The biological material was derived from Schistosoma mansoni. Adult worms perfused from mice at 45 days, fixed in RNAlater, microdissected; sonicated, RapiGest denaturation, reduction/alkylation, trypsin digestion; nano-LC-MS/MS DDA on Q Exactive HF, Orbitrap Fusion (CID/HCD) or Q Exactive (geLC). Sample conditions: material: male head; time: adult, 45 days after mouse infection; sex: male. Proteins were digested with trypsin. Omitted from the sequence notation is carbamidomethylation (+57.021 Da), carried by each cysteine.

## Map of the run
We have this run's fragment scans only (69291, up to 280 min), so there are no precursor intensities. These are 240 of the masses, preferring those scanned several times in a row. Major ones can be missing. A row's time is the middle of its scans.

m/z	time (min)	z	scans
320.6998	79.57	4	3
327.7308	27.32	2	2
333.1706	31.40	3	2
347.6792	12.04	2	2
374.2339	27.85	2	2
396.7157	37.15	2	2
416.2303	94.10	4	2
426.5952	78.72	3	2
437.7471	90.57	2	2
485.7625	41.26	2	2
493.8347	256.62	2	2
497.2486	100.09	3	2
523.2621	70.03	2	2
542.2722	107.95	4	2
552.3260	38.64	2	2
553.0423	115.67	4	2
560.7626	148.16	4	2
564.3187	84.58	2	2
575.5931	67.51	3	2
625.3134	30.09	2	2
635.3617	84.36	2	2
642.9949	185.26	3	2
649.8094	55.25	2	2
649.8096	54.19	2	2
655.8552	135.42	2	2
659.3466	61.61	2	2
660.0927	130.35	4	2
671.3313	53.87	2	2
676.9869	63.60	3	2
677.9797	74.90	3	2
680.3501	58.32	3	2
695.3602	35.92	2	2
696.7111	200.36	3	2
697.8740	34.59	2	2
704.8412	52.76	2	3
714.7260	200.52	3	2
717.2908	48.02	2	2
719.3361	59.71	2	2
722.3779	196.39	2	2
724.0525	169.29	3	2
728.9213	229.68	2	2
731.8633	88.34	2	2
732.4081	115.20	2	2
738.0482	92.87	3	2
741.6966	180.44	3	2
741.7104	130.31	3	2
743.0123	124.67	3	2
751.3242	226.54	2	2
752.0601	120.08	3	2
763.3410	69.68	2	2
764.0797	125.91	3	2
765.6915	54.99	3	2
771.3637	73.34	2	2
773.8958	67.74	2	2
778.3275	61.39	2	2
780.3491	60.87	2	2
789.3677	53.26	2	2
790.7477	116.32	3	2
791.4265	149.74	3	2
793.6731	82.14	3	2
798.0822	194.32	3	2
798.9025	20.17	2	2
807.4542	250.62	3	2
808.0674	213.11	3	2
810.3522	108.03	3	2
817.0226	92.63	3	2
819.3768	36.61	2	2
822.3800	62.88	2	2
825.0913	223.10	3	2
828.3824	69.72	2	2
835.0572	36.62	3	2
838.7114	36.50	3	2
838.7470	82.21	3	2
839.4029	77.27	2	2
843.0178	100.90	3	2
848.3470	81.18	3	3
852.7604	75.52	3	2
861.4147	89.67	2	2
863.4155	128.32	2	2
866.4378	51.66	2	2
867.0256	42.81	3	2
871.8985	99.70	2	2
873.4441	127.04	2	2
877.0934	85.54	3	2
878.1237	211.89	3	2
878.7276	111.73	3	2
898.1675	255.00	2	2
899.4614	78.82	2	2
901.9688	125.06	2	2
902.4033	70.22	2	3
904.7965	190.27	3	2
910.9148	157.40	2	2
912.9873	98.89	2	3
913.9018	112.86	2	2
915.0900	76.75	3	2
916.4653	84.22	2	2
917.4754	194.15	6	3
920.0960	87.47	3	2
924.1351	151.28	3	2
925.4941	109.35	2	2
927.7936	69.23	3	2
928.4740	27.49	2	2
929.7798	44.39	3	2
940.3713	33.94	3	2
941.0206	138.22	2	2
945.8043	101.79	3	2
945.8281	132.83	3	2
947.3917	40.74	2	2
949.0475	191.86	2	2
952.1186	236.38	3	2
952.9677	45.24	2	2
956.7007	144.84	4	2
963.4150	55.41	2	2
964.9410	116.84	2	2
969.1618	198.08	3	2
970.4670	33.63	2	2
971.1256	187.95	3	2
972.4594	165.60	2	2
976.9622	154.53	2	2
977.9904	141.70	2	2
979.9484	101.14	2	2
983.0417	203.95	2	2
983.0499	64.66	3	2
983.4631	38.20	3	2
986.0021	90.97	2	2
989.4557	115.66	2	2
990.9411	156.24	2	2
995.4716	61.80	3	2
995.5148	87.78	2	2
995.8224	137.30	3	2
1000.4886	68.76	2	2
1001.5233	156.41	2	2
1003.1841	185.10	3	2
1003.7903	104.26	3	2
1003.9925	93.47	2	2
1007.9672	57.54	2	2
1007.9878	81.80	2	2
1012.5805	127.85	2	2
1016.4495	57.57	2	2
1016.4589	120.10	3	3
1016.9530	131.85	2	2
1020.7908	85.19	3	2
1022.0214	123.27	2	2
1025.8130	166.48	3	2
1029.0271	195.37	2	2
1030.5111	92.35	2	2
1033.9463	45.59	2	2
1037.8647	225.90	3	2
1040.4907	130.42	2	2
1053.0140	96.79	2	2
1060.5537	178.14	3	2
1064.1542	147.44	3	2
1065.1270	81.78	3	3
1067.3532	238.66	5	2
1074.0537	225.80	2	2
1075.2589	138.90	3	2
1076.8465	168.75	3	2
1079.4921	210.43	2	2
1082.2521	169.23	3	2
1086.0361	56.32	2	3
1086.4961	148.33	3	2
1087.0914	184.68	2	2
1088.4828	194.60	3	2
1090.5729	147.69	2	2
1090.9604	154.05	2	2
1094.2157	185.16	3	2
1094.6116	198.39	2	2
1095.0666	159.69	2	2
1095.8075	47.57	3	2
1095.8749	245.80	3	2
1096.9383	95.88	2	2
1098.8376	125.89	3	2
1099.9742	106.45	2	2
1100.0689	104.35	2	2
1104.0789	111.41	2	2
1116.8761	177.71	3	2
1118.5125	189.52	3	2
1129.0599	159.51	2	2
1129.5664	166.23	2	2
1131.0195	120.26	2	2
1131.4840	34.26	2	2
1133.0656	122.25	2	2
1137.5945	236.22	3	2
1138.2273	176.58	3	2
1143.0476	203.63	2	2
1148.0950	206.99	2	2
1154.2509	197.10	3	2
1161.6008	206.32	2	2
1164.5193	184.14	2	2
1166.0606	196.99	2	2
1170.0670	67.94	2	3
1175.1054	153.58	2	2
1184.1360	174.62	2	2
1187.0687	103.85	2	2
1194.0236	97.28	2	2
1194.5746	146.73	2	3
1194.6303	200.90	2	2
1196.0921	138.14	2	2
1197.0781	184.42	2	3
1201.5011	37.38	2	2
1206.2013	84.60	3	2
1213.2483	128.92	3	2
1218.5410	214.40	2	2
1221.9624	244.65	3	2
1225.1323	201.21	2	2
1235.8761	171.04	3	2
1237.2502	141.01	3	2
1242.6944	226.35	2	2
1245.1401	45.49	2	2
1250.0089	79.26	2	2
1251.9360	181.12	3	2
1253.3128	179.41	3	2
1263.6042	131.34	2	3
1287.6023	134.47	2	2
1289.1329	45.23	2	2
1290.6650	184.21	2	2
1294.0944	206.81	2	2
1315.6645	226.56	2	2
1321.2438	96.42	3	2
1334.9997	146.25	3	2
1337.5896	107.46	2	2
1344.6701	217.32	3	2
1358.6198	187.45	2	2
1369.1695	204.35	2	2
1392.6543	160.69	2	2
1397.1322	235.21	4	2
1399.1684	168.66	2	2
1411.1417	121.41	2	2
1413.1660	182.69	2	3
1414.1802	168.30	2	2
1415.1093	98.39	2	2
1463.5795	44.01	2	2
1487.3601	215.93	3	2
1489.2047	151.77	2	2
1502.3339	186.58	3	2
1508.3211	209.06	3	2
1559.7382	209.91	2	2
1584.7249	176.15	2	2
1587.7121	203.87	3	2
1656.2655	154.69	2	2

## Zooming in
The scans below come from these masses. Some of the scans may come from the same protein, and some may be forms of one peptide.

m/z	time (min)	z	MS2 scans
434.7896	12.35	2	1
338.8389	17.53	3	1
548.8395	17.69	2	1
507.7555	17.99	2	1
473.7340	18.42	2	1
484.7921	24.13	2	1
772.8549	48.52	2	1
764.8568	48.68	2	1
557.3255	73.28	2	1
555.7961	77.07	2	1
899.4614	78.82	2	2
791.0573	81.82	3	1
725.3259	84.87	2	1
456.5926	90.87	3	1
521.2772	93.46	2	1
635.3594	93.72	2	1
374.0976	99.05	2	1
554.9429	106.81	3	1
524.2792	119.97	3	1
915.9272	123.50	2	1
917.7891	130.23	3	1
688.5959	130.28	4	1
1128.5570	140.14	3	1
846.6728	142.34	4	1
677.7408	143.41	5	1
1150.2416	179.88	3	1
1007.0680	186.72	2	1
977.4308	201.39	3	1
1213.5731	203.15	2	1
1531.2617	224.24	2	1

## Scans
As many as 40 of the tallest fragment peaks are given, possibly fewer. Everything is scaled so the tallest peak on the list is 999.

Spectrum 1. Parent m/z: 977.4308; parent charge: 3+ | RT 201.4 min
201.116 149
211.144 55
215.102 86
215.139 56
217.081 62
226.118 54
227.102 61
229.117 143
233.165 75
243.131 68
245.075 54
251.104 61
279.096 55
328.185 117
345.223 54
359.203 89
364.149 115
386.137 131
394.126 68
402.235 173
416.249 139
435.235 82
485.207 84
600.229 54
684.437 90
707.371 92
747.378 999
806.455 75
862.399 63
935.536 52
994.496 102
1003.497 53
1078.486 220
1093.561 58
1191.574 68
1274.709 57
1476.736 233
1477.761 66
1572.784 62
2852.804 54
Fragment ions: -
Best match: unknown

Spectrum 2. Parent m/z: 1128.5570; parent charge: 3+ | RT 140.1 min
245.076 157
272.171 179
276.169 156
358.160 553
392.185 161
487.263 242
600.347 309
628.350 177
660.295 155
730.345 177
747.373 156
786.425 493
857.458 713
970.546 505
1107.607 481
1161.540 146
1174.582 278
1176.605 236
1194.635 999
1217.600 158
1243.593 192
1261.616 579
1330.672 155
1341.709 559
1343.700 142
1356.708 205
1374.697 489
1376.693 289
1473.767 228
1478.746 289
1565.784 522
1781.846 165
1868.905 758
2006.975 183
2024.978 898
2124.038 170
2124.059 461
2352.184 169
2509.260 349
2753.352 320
Fragment ions: y2 at 272.171 | y4 at 487.263 | y5 at 600.347 | y6 at 786.425 | y7 at 857.458 | y8 at 970.546 | y9 at 1107.607 | y10 at 1194.635 | y11 at 1341.709 | y12 at 1478.746 | y13 at 1565.784 | y15 at 1781.846 | y16 at 1868.905 | y18 at 2024.978 | y19 at 2124.059 | y21 at 2352.184 | y21 2+ at 1176.605 | b3 at 358.160 | b6 at 747.373 | b10 at 1161.540 | y18-H2O at 2006.975 | y22-NH3 2+ at 1217.600 | b6-NH3 at 730.345 | b11-NH3 at 1243.593 | int DE at 245.076 | int FK at 276.169
Best match: IDEFKNEGVEVVGVSTDSHFSHLAWINTPR [99%]
From: Thioredoxin peroxidase (G4LXH7)

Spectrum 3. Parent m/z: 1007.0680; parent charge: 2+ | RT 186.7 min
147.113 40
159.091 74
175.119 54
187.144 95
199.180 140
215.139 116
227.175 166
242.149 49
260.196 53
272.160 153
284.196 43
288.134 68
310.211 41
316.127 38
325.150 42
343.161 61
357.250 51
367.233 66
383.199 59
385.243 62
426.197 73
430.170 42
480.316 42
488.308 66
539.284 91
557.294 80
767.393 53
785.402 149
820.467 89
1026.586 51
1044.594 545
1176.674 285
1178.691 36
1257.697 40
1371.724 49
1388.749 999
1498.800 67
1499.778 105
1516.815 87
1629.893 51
Fragment ions: y1 at 147.113 | y2 at 260.196 | y4 at 488.308 | y10 at 1044.594 | y12 at 1257.697 | b2 at 227.175 | y10-H2O at 1026.586 | a2 at 199.180 | int ENV-H2O at 325.150 | int ENV at 343.161 | int WEN at 430.170 | int PSGTTI at 557.294 | Imm-W at 159.091
Best match: LLLTWENVPSGTTILDLK [90%]
From: very-long-chain enoyl-CoA reductase (G4LY75)

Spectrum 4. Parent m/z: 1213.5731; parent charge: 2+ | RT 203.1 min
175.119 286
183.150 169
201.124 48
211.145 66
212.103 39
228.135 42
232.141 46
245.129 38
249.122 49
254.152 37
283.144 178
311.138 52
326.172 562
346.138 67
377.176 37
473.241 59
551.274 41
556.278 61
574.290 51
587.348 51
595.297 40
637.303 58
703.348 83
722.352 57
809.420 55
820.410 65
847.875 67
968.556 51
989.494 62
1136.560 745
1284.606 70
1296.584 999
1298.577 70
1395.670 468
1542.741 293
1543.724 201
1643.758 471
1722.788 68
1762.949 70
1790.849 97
Fragment ions: y1 at 175.119 | y3 at 377.176 | y7 at 809.420 | y10 at 1136.560 | y11 at 1296.584 | y12 at 1395.670 | y13 at 1542.741 | y14 at 1643.758 | y15 at 1790.849 | b2 at 311.138 | a2 at 283.144 | int PL-CO at 183.150 | int PL at 211.145 | int FT at 249.122 | int PLD at 326.172 | int PLDF at 473.241 | int PLDFT at 574.290
Best match: FYPLDFTFVCPTELTAFSDR [99%]
From: Thioredoxin peroxidase (G4LXH7)

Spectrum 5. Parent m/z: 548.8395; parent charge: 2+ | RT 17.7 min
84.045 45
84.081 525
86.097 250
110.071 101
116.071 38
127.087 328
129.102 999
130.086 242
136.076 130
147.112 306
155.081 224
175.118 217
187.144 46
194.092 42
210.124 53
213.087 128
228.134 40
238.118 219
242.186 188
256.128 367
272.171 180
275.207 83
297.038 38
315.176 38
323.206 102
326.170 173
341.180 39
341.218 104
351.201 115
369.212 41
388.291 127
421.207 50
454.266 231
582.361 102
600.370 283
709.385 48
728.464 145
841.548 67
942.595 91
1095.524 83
Fragment ions: y1 at 147.112 | y2 at 275.207 | y3 at 388.291 | y5 at 600.370 | y6 at 728.464 | y7 at 841.548 | y8 at 942.595 | b2 at 155.081 | b3 at 256.128 | b4 at 369.212 | b7 at 709.385 | y1-H2O at 129.102 | y1-NH3 at 130.086 | y5-H2O at 582.361 | b3-H2O at 238.118 | b4-H2O at 351.201 | a2 at 127.087 | a3 at 228.134 | a4 at 341.218 | int PD at 213.087 | int IK at 242.186 | int PDL at 326.170 | int KPD at 341.180 | int IKPD at 454.266 | Imm-K-NH3 at 84.081 | Imm-L/I at 86.097
Best match: GPTIKPDLKK [99%]
From: Thioredoxin peroxidase (G4LXH7)

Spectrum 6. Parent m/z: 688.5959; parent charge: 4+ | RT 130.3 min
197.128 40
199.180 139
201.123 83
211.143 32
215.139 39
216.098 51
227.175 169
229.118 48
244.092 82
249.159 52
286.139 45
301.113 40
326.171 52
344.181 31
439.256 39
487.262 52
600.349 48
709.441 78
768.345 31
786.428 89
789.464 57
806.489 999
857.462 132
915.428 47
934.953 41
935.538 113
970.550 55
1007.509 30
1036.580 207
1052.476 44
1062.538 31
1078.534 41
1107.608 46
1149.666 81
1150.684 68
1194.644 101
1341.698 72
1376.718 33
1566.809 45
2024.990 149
Against scan 2, the neutral mass is about 632.29 Da lighter. The peaks in common include that scan's y5, y6, y7, y8, y9, y10, y11 and y18.
Fragment ions: y4 at 487.262 | y5 at 600.349 | y6 at 786.428 | y7 at 857.462 | y8 at 970.550 | y9 at 1107.608 | y10 at 1194.644 | y11 at 1341.698 | y16 2+ at 934.953 | y18 at 2024.990 | y19 2+ at 1062.538 | b2 at 244.092 | b3 at 301.113 | a2 at 216.098 | int EGV at 286.139
Best match: NEGVEVVGVSTDSHFSHLAWINTPR [99%]
From: Thioredoxin peroxidase (G4LXH7)

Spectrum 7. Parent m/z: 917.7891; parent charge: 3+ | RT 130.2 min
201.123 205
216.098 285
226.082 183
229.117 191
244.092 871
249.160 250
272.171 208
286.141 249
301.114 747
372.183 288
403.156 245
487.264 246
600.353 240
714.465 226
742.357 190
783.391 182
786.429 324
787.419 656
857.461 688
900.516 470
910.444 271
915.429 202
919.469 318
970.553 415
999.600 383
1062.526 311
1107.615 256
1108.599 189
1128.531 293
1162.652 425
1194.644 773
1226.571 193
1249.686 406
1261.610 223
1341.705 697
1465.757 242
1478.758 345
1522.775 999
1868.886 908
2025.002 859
Same neutral mass as scan 6, at another charge and at about the same time. The peaks in common include that scan's y6, y7, y8, y9, y10, y11, y18 and y19 2+.
Fragment ions: y2 at 272.171 | y4 at 487.264 | y5 at 600.353 | y6 at 786.429 | y7 at 857.461 | y8 at 970.553 | y9 at 1107.615 | y10 at 1194.644 | y11 at 1341.705 | y12 at 1478.758 | y13 2+ at 783.391 | y16 at 1868.886 | y18 at 2025.002 | y19 2+ at 1062.526 | b2 at 244.092 | b3 at 301.114 | b2-H2O at 226.082 | a2 at 216.098 | int VE-CO at 201.123 | int VE at 229.117 | int EGV at 286.141
Best match: NEGVEVVGVSTDSHFSHLAWINTPR [99%]
From: Thioredoxin peroxidase (G4LXH7)

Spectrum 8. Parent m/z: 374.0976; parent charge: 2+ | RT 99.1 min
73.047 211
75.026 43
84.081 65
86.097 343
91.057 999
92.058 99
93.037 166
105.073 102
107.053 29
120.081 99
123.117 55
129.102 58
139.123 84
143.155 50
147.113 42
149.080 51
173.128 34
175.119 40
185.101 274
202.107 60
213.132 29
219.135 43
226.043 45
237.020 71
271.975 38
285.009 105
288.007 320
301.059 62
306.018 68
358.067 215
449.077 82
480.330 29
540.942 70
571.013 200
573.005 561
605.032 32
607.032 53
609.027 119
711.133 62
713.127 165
Fragment ions: -
Best match: no peptide assigned

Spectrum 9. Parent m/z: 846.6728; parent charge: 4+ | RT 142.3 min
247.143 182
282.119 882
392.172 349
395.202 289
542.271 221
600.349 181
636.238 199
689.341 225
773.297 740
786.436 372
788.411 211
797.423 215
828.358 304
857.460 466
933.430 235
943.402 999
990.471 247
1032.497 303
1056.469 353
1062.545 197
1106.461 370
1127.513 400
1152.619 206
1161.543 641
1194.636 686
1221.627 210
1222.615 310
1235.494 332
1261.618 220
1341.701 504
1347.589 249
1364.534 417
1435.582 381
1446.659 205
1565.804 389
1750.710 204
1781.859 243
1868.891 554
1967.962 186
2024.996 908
The same neutral mass as scan 2, at another charge, but 2 min later. Shared peaks include scan 2's y6, y7, y10, y11, y13, y15, y16 and y18.
Fragment ions: y5 at 600.349 | y6 at 786.436 | y7 at 857.460 | y10 at 1194.636 | y11 at 1341.701 | y13 at 1565.804 | y15 at 1781.859 | y16 at 1868.891 | y17 at 1967.962 | y18 at 2024.996 | y19 2+ at 1062.545 | b8 at 933.430 | b9 at 1032.497 | b10 at 1161.543
Best match: IDEFKNEGVEVVGVSTDSHFSHLAWINTPR [90%]
From: Thioredoxin peroxidase (G4LXH7)

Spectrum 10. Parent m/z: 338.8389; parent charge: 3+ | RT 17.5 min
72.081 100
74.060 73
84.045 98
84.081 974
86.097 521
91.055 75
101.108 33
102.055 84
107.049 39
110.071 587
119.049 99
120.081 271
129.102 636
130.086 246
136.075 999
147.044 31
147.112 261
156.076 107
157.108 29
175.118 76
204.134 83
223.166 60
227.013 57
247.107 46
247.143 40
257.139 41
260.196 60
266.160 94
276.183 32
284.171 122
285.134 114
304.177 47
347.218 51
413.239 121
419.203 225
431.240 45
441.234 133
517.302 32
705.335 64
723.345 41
Fragment ions: y1 at 147.112 | y1 2+ at 74.060 | y2 at 284.171 | y3 at 431.240 | y5 at 723.345 | y1-H2O at 129.102 | y1-NH3 at 130.086 | y2-H2O at 266.160 | y5-H2O at 705.335 | Imm-E-H2O at 84.045 | Imm-K-NH3 at 84.081 | Imm-K at 101.108 | Imm-E at 102.055 | Imm-H at 110.071 | Imm-F at 120.081 | Imm-Y at 136.075
Best match: YKEYFHK [95%]
From: Thioredoxin peroxidase (G4LXH7)

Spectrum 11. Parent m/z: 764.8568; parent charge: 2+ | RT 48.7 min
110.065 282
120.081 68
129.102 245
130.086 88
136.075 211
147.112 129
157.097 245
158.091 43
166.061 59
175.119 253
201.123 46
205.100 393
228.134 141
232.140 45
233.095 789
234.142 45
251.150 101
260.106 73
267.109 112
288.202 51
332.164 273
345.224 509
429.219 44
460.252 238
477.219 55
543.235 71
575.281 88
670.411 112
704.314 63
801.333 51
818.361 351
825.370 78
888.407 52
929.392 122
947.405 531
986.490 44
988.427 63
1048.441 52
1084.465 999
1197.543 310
Fragment ions: y1 at 175.119 | y2 at 232.140 | y3 at 345.224 | y4 at 460.252 | y5 at 575.281 | y6 at 704.314 | y7 at 818.361 | y8 at 947.405 | y9 at 1084.465 | y10 at 1197.543 | b2 at 233.095 | b3 at 332.164 | y1-NH3 at 158.091 | y7-NH3 at 801.333 | y8-H2O at 929.392 | a2 at 205.100 | int IH at 251.150 | int HE at 267.109
Best match: TMVIHENEDDLGR [99%]
From: Superoxide dismutase [Cu-Zn] (SOD, Q01137)

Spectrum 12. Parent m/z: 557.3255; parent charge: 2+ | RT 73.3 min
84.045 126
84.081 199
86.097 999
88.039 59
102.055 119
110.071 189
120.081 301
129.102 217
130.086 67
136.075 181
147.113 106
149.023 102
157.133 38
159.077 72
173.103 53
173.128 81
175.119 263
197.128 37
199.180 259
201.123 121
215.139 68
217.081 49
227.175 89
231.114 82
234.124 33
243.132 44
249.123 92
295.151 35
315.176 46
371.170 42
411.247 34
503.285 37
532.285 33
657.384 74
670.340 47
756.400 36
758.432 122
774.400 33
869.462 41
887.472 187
Fragment ions: y1 at 175.119 | y3 at 411.247 | y5 at 657.384 | y6 at 758.432 | y7 at 887.472 | b2 at 227.175 | y2-NH3 at 295.151 | y7-H2O at 869.462 | a2 at 199.180 | int TV-CO at 173.128 | int TV at 201.123 | int LE-CO at 215.139 | int LE at 243.132 | Imm-E-H2O at 84.045 | Imm-L/I at 86.097 | Imm-E at 102.055 | Imm-H at 110.071 | Imm-F at 120.081
Best match: LLETVFVHR [99%]
From: very-long-chain enoyl-CoA reductase (G4LY75)

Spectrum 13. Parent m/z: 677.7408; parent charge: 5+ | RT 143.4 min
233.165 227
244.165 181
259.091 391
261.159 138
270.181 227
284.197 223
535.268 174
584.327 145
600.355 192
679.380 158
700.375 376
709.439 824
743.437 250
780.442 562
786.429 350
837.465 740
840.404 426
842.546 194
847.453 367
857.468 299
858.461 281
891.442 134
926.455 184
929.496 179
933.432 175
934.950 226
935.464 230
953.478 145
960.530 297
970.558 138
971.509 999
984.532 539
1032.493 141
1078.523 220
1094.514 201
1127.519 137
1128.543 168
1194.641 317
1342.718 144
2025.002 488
Fragment ions: y5 at 600.355 | y6 at 786.429 | y7 at 857.468 | y8 at 970.558 | y10 at 1194.641 | y15 2+ at 891.442 | y16 2+ at 934.950 | y18 at 2025.002 | b8 at 933.432 | b9 at 1032.493 | y16-NH3 2+ at 926.455
Best match: IDEFKNEGVEVVGVSTDSHFSHLAWINTPR at M+1 [90%]
From: Thioredoxin peroxidase (G4LXH7)

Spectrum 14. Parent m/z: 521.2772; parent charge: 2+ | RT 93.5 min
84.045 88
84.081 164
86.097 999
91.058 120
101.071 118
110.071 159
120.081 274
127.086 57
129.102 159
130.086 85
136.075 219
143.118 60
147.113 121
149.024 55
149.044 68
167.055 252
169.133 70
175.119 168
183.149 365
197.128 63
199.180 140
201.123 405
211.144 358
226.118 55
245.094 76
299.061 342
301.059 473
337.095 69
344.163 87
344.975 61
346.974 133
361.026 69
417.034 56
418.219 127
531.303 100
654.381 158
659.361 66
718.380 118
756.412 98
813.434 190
Fragment ions: y1 at 175.119 | y3 at 418.219 | y4 at 531.303 | y5 at 659.361 | y6 at 756.412 | y7 at 813.434 | a2 at 201.123 | Imm-Q-NH3 at 84.045 | Imm-L/I at 86.097 | Imm-Q at 101.071
Best match: DIGPQIGWR [99%]
From: very-long-chain enoyl-CoA reductase (G4LY75)

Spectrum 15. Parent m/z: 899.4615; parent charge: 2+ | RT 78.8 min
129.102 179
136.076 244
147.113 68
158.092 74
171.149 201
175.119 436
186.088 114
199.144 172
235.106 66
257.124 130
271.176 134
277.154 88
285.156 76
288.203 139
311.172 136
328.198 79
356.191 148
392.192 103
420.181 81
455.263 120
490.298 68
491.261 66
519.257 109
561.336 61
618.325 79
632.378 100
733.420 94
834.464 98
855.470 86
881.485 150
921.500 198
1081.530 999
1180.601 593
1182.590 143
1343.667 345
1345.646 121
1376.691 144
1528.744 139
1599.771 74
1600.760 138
Fragment ions: y1 at 175.119 | y2 at 288.203 | y4 at 490.298 | y5 at 561.336 | y6 at 632.378 | y7 at 733.420 | y8 at 834.464 | y9 at 921.500 | y10 at 1081.530 | y11 at 1180.601 | y12 at 1343.667 | y15 at 1528.744 | y16 at 1599.771 | b2 at 199.144 | b6 at 455.263 | b7 at 618.325 | y1-NH3 at 158.092 | y2-NH3 at 271.176 | a2 at 171.149 | int AGG at 186.088 | int AY at 235.106 | int AGGA at 257.124 | int VAGG at 285.156 | Imm-Y at 136.076
Best match: VVAGGAYVCSTTAATTIR [99%]
From: Large ribosomal subunit protein eL43 (O17307)

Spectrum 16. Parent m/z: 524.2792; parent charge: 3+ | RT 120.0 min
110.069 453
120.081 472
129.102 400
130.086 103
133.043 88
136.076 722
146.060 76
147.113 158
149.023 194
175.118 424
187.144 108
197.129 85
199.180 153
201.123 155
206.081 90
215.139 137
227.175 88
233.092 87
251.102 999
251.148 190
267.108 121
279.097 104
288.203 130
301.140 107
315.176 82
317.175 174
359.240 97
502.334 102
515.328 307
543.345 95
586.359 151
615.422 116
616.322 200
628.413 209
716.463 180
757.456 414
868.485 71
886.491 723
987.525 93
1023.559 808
Fragment ions: y1 at 175.118 | y2 at 288.203 | y3 at 359.240 | y5 at 515.328 | y6 at 628.413 | y7 at 757.456 | y8 at 886.491 | y9 at 1023.559 | b2 at 279.097 | y8-H2O at 868.485 | a2 at 251.102 | int LH at 251.148 | int HE at 267.108 | Imm-H at 110.069 | Imm-Y at 136.076
Best match: DYGVLHEELGVALR [99%]
From: Thioredoxin peroxidase (G4LXH7)

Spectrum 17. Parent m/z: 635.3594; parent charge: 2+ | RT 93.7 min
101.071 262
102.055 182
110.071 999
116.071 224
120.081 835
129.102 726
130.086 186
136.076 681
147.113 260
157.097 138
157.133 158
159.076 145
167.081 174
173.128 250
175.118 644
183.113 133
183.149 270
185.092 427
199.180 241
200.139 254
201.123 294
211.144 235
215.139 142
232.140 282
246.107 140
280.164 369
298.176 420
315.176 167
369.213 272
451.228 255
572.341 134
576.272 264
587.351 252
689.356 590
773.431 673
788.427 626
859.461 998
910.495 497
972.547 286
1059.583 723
Fragment ions: y1 at 175.118 | y2 at 232.140 | y5 at 576.272 | y6 at 689.356 | y7 at 788.427 | y8 at 859.461 | y9 at 972.547 | y10 at 1059.583 | b2 at 211.144 | b3 at 298.176 | b3-H2O at 280.164 | a2 at 183.149 | int PSIA at 369.213 | Imm-E at 102.055
Best match: LPSIAVINTEGR [99%]
From: Glycoprotein-N-acetylgalactosamine 3-beta-galactosyltransferase 1 (A0A3Q0KSS3)

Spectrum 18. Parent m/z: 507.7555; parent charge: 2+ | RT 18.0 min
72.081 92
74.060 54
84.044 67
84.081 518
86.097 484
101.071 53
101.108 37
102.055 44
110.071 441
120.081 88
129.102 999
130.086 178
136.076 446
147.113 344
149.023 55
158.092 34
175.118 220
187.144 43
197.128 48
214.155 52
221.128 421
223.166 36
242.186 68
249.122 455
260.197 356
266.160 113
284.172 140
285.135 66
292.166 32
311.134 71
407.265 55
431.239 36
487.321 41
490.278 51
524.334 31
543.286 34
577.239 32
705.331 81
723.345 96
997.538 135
Same neutral mass as scan 10, at another charge and at about the same time. Shared peaks include that scan's y1, y2, y3 and y5.
Fragment ions: y1 at 147.113 | y2 at 284.172 | y3 at 431.239 | y5 at 723.345 | b2 at 292.166 | y1-H2O at 129.102 | y1-NH3 at 130.086 | y2-H2O at 266.160 | y5-H2O at 705.331 | int EYFH at 577.239 | Imm-E-H2O at 84.044 | Imm-K-NH3 at 84.081 | Imm-K at 101.108 | Imm-E at 102.055 | Imm-H at 110.071 | Imm-F at 120.081 | Imm-Y at 136.076
Best match: YKEYFHK [99%]
From: Thioredoxin peroxidase (G4LXH7)

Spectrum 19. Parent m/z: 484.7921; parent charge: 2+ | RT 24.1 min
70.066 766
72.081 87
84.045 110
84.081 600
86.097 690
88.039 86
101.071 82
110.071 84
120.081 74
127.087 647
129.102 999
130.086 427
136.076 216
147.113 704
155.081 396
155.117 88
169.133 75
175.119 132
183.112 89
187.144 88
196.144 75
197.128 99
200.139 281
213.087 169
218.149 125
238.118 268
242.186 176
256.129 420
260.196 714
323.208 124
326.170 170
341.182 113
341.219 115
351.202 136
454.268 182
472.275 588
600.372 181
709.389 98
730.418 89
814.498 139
Relative to scan 5, this peptide measures about 128.09 Da lighter. Shared peaks include that scan's b2, b3, b7 and y1. Moved by the same mass: that scan's y3 to 260.196 (y2 here), y5 to 472.275 (y4 here), y6 to 600.372 (y5 here), y8 to 814.498 (y7 here).
Fragment ions: y1 at 147.113 | y2 at 260.196 | y4 at 472.275 | y5 at 600.372 | y7 at 814.498 | b2 at 155.081 | b3 at 256.129 | b7 at 709.389 | y1-H2O at 129.102 | y1-NH3 at 130.086 | y2-H2O at 242.186 | y4-H2O at 454.268 | b3-H2O at 238.118 | b4-H2O at 351.202 | a2 at 127.087 | int PD at 213.087 | int PDL at 326.170 | int KPD at 341.182 | Imm-P at 70.066 | Imm-K-NH3 at 84.081 | Imm-L/I at 86.097 | Imm-D at 88.039
Best match: GPTIKPDLK [99%]
From: Thioredoxin peroxidase (G4LXH7)

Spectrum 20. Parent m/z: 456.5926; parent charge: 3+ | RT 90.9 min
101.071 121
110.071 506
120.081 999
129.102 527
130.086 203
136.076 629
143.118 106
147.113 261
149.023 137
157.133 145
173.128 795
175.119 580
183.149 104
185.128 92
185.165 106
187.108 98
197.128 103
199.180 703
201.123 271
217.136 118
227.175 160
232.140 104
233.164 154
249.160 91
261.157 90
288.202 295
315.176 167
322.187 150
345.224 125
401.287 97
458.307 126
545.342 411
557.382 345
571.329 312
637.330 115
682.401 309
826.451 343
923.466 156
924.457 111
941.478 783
Fragment ions: y1 at 175.119 | y2 at 232.140 | y3 at 345.224 | y4 at 458.307 | y5 at 545.342 | y6 at 682.401 | y8 at 826.451 | y9 at 941.478 | b2 at 227.175 | y9-H2O at 923.466 | y9-NH3 at 924.457 | a2 at 199.180 | Imm-H at 110.071
Best match: LISLN[Deamidated]GSHSIIGR [98%]
From: Superoxide dismutase [Cu-Zn] (SOD, Q01137)

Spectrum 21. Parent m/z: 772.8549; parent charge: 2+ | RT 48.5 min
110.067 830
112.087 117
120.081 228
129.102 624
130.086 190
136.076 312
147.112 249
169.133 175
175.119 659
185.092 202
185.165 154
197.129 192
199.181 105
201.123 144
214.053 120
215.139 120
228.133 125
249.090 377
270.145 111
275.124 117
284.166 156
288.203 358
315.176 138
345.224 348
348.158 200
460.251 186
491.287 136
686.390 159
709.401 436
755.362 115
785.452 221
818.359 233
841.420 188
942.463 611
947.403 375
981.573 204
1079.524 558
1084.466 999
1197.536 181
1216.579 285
Compared with scan 11, this peptide measures about 16.00 Da heavier. Recurring here: scan 11's y1, y3, y4, y7, y8, y9 and y10. Moved by the same mass: scan 11's b2 to 249.090, b3 to 348.158.
Fragment ions: y1 at 175.119 | y3 at 345.224 | y4 at 460.251 | y7 at 818.359 | y8 at 947.403 | y9 at 1084.466 | y10 at 1197.536 | b2 at 249.090 | b3 at 348.158 | b2-CH4SO at 185.092 | Imm-R-NH3 at 112.087
Best match: TM[Oxidation]VIHENEDDLGR [99%]
From: Superoxide dismutase [Cu-Zn] (SOD, Q01137)

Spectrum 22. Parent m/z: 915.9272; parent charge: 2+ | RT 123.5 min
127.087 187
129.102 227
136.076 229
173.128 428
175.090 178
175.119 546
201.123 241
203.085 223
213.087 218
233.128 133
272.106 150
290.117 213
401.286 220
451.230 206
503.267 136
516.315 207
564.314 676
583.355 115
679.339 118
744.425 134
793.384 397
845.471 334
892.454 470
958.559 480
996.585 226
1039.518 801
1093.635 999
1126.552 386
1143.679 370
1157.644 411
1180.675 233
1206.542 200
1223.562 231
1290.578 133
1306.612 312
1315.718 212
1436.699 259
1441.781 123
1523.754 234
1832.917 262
Fragment ions: -
Best match: none found

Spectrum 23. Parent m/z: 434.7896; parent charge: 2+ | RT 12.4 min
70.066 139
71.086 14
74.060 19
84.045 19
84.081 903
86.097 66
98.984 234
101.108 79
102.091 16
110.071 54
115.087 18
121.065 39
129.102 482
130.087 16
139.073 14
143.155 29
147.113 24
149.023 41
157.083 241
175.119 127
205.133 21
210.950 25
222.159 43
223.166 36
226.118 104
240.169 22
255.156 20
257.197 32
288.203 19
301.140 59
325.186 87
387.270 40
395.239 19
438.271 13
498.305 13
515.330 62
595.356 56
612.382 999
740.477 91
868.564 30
Fragment ions: y1 at 175.119 | y2 at 288.203 | y3 at 387.270 | y4 at 515.330 | y5 at 612.382 | y6 at 740.477 | b2 at 257.197 | y4-NH3 at 498.305 | y5-NH3 at 595.356 | b2-NH3 at 240.169 | a1 at 101.108 | int PQ at 226.118 | int PQV at 325.186 | int PQVI at 438.271 | Imm-P at 70.066 | Imm-Q-NH3 at 84.045 | Imm-K-NH3 at 84.081 | Imm-L/I at 86.097
Best match: KKPQVIR [99%]
From: very-long-chain enoyl-CoA reductase (G4LY75)

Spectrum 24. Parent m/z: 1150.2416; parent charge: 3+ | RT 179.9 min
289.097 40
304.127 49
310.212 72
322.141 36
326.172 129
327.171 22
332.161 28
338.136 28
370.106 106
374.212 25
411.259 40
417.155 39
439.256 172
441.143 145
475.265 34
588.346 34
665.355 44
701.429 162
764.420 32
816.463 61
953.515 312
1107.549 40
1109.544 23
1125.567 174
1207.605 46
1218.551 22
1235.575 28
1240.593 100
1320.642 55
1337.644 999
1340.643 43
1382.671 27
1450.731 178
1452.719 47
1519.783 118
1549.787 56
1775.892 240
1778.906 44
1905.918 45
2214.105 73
Fragment ions: -
Best match: unknown

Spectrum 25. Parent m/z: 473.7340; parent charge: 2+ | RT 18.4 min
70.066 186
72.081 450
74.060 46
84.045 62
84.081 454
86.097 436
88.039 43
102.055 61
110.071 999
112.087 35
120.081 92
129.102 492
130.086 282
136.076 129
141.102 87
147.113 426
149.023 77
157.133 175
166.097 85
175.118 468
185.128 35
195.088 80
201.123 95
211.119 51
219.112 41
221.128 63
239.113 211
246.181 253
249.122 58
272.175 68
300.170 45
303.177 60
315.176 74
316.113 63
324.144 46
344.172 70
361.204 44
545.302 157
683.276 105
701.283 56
Fragment ions: y1 at 147.113 | y2 at 246.181 | y3 at 361.204 | b2 at 239.113 | b6 at 701.283 | y1-H2O at 129.102 | y1-NH3 at 130.086 | b6-H2O at 683.276 | a2 at 211.119 | int FA at 219.112 | int TF-CO at 221.128 | int TF at 249.122 | int AED at 316.113 | Imm-V at 72.081 | Imm-T at 74.060 | Imm-E-H2O at 84.045 | Imm-K-NH3 at 84.081 | Imm-D at 88.039 | Imm-E at 102.055 | Imm-H at 110.071 | Imm-F at 120.081
Best match: HTFAEDVK [99%]
From: Glycoprotein-N-acetylgalactosamine 3-beta-galactosyltransferase 1 (A0A3Q0KSS3)

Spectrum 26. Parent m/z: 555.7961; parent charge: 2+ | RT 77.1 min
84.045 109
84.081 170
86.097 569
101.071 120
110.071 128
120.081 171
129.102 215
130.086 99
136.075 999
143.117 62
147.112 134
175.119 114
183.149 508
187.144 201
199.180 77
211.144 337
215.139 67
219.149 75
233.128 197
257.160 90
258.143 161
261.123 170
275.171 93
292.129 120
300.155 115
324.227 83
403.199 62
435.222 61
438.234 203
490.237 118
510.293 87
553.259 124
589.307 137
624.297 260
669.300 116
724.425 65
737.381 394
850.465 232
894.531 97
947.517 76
Fragment ions: y1 at 147.112 | y2 at 275.171 | y3 at 438.234 | y4 at 553.259 | y5 at 624.297 | y6 at 737.381 | y7 at 850.465 | y8 at 947.517 | b2 at 261.123 | y1-H2O at 129.102 | y1-NH3 at 130.086 | y2-H2O at 257.160 | y2-NH3 at 258.143 | a2 at 233.128 | int PL-CO at 183.149 | int PL at 211.144 | int YQ at 292.129 | int LAD at 300.155 | int PLL at 324.227 | int PLLAD at 510.293 | Imm-Q-NH3 at 84.045 | Imm-K-NH3 at 84.081 | Imm-L/I at 86.097 | Imm-Q at 101.071 | Imm-Y at 136.075
Best match: YPLLADYQK [99%]
From: Thioredoxin peroxidase (G4LXH7)

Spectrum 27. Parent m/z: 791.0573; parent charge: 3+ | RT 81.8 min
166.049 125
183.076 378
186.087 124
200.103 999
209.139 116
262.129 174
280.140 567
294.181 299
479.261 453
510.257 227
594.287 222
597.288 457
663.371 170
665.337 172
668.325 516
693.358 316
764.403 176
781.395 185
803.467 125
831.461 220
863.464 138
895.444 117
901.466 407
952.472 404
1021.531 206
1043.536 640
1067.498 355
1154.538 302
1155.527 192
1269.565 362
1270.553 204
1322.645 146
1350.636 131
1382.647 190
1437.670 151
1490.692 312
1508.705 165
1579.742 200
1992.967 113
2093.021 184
Fragment ions: y2 at 294.181 | y4 at 479.261 | y5 at 594.287 | y6 at 693.358 | y8 at 863.464 | y10 at 1021.531 | y18 at 1992.967 | b3 at 280.140 | b6 at 663.371 | b8 at 831.461 | b10 at 1043.536 | b12 at 1350.636 | b14 at 1508.705 | b15 at 1579.742 | b3-H2O at 262.129 | b14-H2O at 1490.692 | a8 at 803.467 | a12 at 1322.645
Best match: AAHVQRPAPDFCGTAVVDGQFK [99%]
From: Thioredoxin peroxidase (G4LXH7)

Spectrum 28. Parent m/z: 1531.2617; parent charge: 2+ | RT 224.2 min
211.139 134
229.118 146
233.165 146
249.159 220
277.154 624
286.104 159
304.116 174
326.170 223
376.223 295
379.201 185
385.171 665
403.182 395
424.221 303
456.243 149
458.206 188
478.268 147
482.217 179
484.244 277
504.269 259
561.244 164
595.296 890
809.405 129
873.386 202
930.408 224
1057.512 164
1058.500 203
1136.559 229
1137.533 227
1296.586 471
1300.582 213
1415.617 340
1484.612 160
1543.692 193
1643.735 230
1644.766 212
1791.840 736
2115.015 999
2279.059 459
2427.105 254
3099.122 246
Relative to scan 4, the neutral mass is about 635.38 Da heavier. Shared peaks include scan 4's y7, y10 and y11.
Fragment ions: y7 at 809.405 | y10 at 1136.559 | y11 at 1296.586 | y18 2+ at 1058.500 | y19 at 2279.059 | b2 at 277.154 | b3 at 376.223 | a2 at 249.159 | int PLD at 326.170 | int FFY at 458.206
Best match: YLVLFFYPLDFTFVCPTELTAFSDR [90%]
From: Thioredoxin peroxidase (G4LXH7)

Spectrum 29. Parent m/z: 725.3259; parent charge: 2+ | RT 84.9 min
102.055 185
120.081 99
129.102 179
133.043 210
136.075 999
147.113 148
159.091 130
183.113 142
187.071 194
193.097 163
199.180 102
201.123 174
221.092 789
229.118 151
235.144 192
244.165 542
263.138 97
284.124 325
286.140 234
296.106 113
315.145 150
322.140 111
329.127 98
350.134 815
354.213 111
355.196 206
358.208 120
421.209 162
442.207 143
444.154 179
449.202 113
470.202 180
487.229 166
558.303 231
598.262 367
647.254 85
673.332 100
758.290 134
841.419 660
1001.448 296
Fragment ions: y1 at 147.113 | y2 at 244.165 | y4 at 558.303 | y5 at 673.332 | y7 at 841.419 | y7 2+ at 421.209 | y8 at 1001.448 | b2 at 221.092 | b3 at 350.134 | b4 at 449.202 | y1-H2O at 129.102 | y3-H2O at 354.213 | y3-NH3 at 355.196 | a2 at 193.097 | a3 at 322.140 | int GE at 187.071 | int EV-CO at 201.123 | int EV at 229.118 | int PAD at 284.124 | int GEV at 286.140 | int WQ at 315.145 | int CPA at 329.127 | int CPAD at 444.154 | int PADW at 470.202 | int PADWQ at 598.262 | Imm-E at 102.055 | Imm-C(cam) at 133.043 | Imm-Y at 136.075 | Imm-W at 159.091
Best match: YGEVCPADWQPK [99%]
From: Thioredoxin peroxidase (G4LXH7)

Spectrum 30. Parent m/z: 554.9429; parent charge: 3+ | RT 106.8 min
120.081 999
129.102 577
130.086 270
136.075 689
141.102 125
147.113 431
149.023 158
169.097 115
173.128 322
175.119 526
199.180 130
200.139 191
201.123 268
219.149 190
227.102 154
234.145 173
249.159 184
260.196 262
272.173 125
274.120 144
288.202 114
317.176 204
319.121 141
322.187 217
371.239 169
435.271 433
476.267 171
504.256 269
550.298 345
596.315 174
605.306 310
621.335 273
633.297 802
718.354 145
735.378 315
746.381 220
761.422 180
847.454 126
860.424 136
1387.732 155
Fragment ions: y1 at 147.113 | y5 at 596.315 | y1-H2O at 129.102 | y1-NH3 at 130.086 | a2 at 219.149 | Imm-F at 120.081
Best match: VFCWILTM[Oxidation]PTNHK [60%] or LQCCQLLWDANIK at M+1 [10%]
The fragments do not clearly separate these candidates.
From: Glycoprotein-N-acetylgalactosamine 3-beta-galactosyltransferase 1 (A0A3Q0KSS3), if the peptide is right

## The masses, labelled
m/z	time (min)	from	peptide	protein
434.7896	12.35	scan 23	KKPQVIR	very-long-chain enoyl-CoA reductase (G4LY75)
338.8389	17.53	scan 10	YKEYFHK	Thioredoxin peroxidase (G4LXH7)
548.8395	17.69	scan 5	GPTIKPDLKK	Thioredoxin peroxidase (G4LXH7)
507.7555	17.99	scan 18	YKEYFHK	Thioredoxin peroxidase (G4LXH7)
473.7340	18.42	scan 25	HTFAEDVK	Glycoprotein-N-acetylgalactosamine 3-beta-galactosyltransferase 1 (A0A3Q0KSS3)
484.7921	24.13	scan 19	GPTIKPDLK	Thioredoxin peroxidase (G4LXH7)
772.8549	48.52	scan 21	TM[Oxidation]VIHENEDDLGR	SOD
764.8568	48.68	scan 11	TMVIHENEDDLGR	SOD
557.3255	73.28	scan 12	LLETVFVHR	very-long-chain enoyl-CoA reductase (G4LY75)
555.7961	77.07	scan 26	YPLLADYQK	Thioredoxin peroxidase (G4LXH7)
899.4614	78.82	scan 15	VVAGGAYVCSTTAATTIR	Large ribosomal subunit protein eL43 (O17307)
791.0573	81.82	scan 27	AAHVQRPAPDFCGTAVVDGQFK	Thioredoxin peroxidase (G4LXH7)
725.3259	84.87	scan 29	YGEVCPADWQPK	Thioredoxin peroxidase (G4LXH7)
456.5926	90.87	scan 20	LISLN[Deamidated]GSHSIIGR	SOD
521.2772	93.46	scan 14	DIGPQIGWR	very-long-chain enoyl-CoA reductase (G4LY75)
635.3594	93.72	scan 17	LPSIAVINTEGR	Glycoprotein-N-acetylgalactosamine 3-beta-galactosyltransferase 1 (A0A3Q0KSS3)
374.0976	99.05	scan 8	not assigned	-
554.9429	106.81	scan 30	VFCWILTM[Oxidation]PTNHK (uncertain)	Glycoprotein-N-acetylgalactosamine 3-beta-galactosyltransferase 1 (A0A3Q0KSS3), if the peptide is right
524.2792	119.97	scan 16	DYGVLHEELGVALR	Thioredoxin peroxidase (G4LXH7)
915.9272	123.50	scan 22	not assigned	-
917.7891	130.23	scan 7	NEGVEVVGVSTDSHFSHLAWINTPR	Thioredoxin peroxidase (G4LXH7)
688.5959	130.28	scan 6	NEGVEVVGVSTDSHFSHLAWINTPR	Thioredoxin peroxidase (G4LXH7)
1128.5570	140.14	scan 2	IDEFKNEGVEVVGVSTDSHFSHLAWINTPR	Thioredoxin peroxidase (G4LXH7)
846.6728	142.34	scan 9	IDEFKNEGVEVVGVSTDSHFSHLAWINTPR	Thioredoxin peroxidase (G4LXH7)
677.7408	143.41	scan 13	IDEFKNEGVEVVGVSTDSHFSHLAWINTPR at M+1	Thioredoxin peroxidase (G4LXH7)
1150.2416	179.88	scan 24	not assigned	-
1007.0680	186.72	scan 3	LLLTWENVPSGTTILDLK	very-long-chain enoyl-CoA reductase (G4LY75)
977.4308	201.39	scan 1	not assigned	-
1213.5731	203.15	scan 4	FYPLDFTFVCPTELTAFSDR	Thioredoxin peroxidase (G4LXH7)
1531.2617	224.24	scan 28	YLVLFFYPLDFTFVCPTELTAFSDR	Thioredoxin peroxidase (G4LXH7)

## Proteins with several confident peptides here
- Scans 2, 4, 5, 6, 7, 9, 10, 13, 16, 18, 19, 26, 27, 28 and 29: 11 peptides of Thioredoxin peroxidase (G4LXH7). These scans cover residues 26-47, 58-112, 122-130, 135-148 and 189-217 of its 219 residues.
- Scans 3, 12, 14 and 23: 4 peptides of very-long-chain enoyl-CoA reductase (G4LY75). These scans cover residues 13-30, 38-44, 80-88 and 143-151 of its 310 residues.
- Scans 11, 20 and 21: 2 peptides of Superoxide dismutase [Cu-Zn] (SOD, Q01137). These scans cover residues 102-127 of its 153 residues.
- Scans 17 and 25: 2 peptides of Glycoprotein-N-acetylgalactosamine 3-beta-galactosyltransferase 1 (A0A3Q0KSS3). These scans cover residues 120-131 and 229-236 of its 342 residues. Scan 30 may belong here too.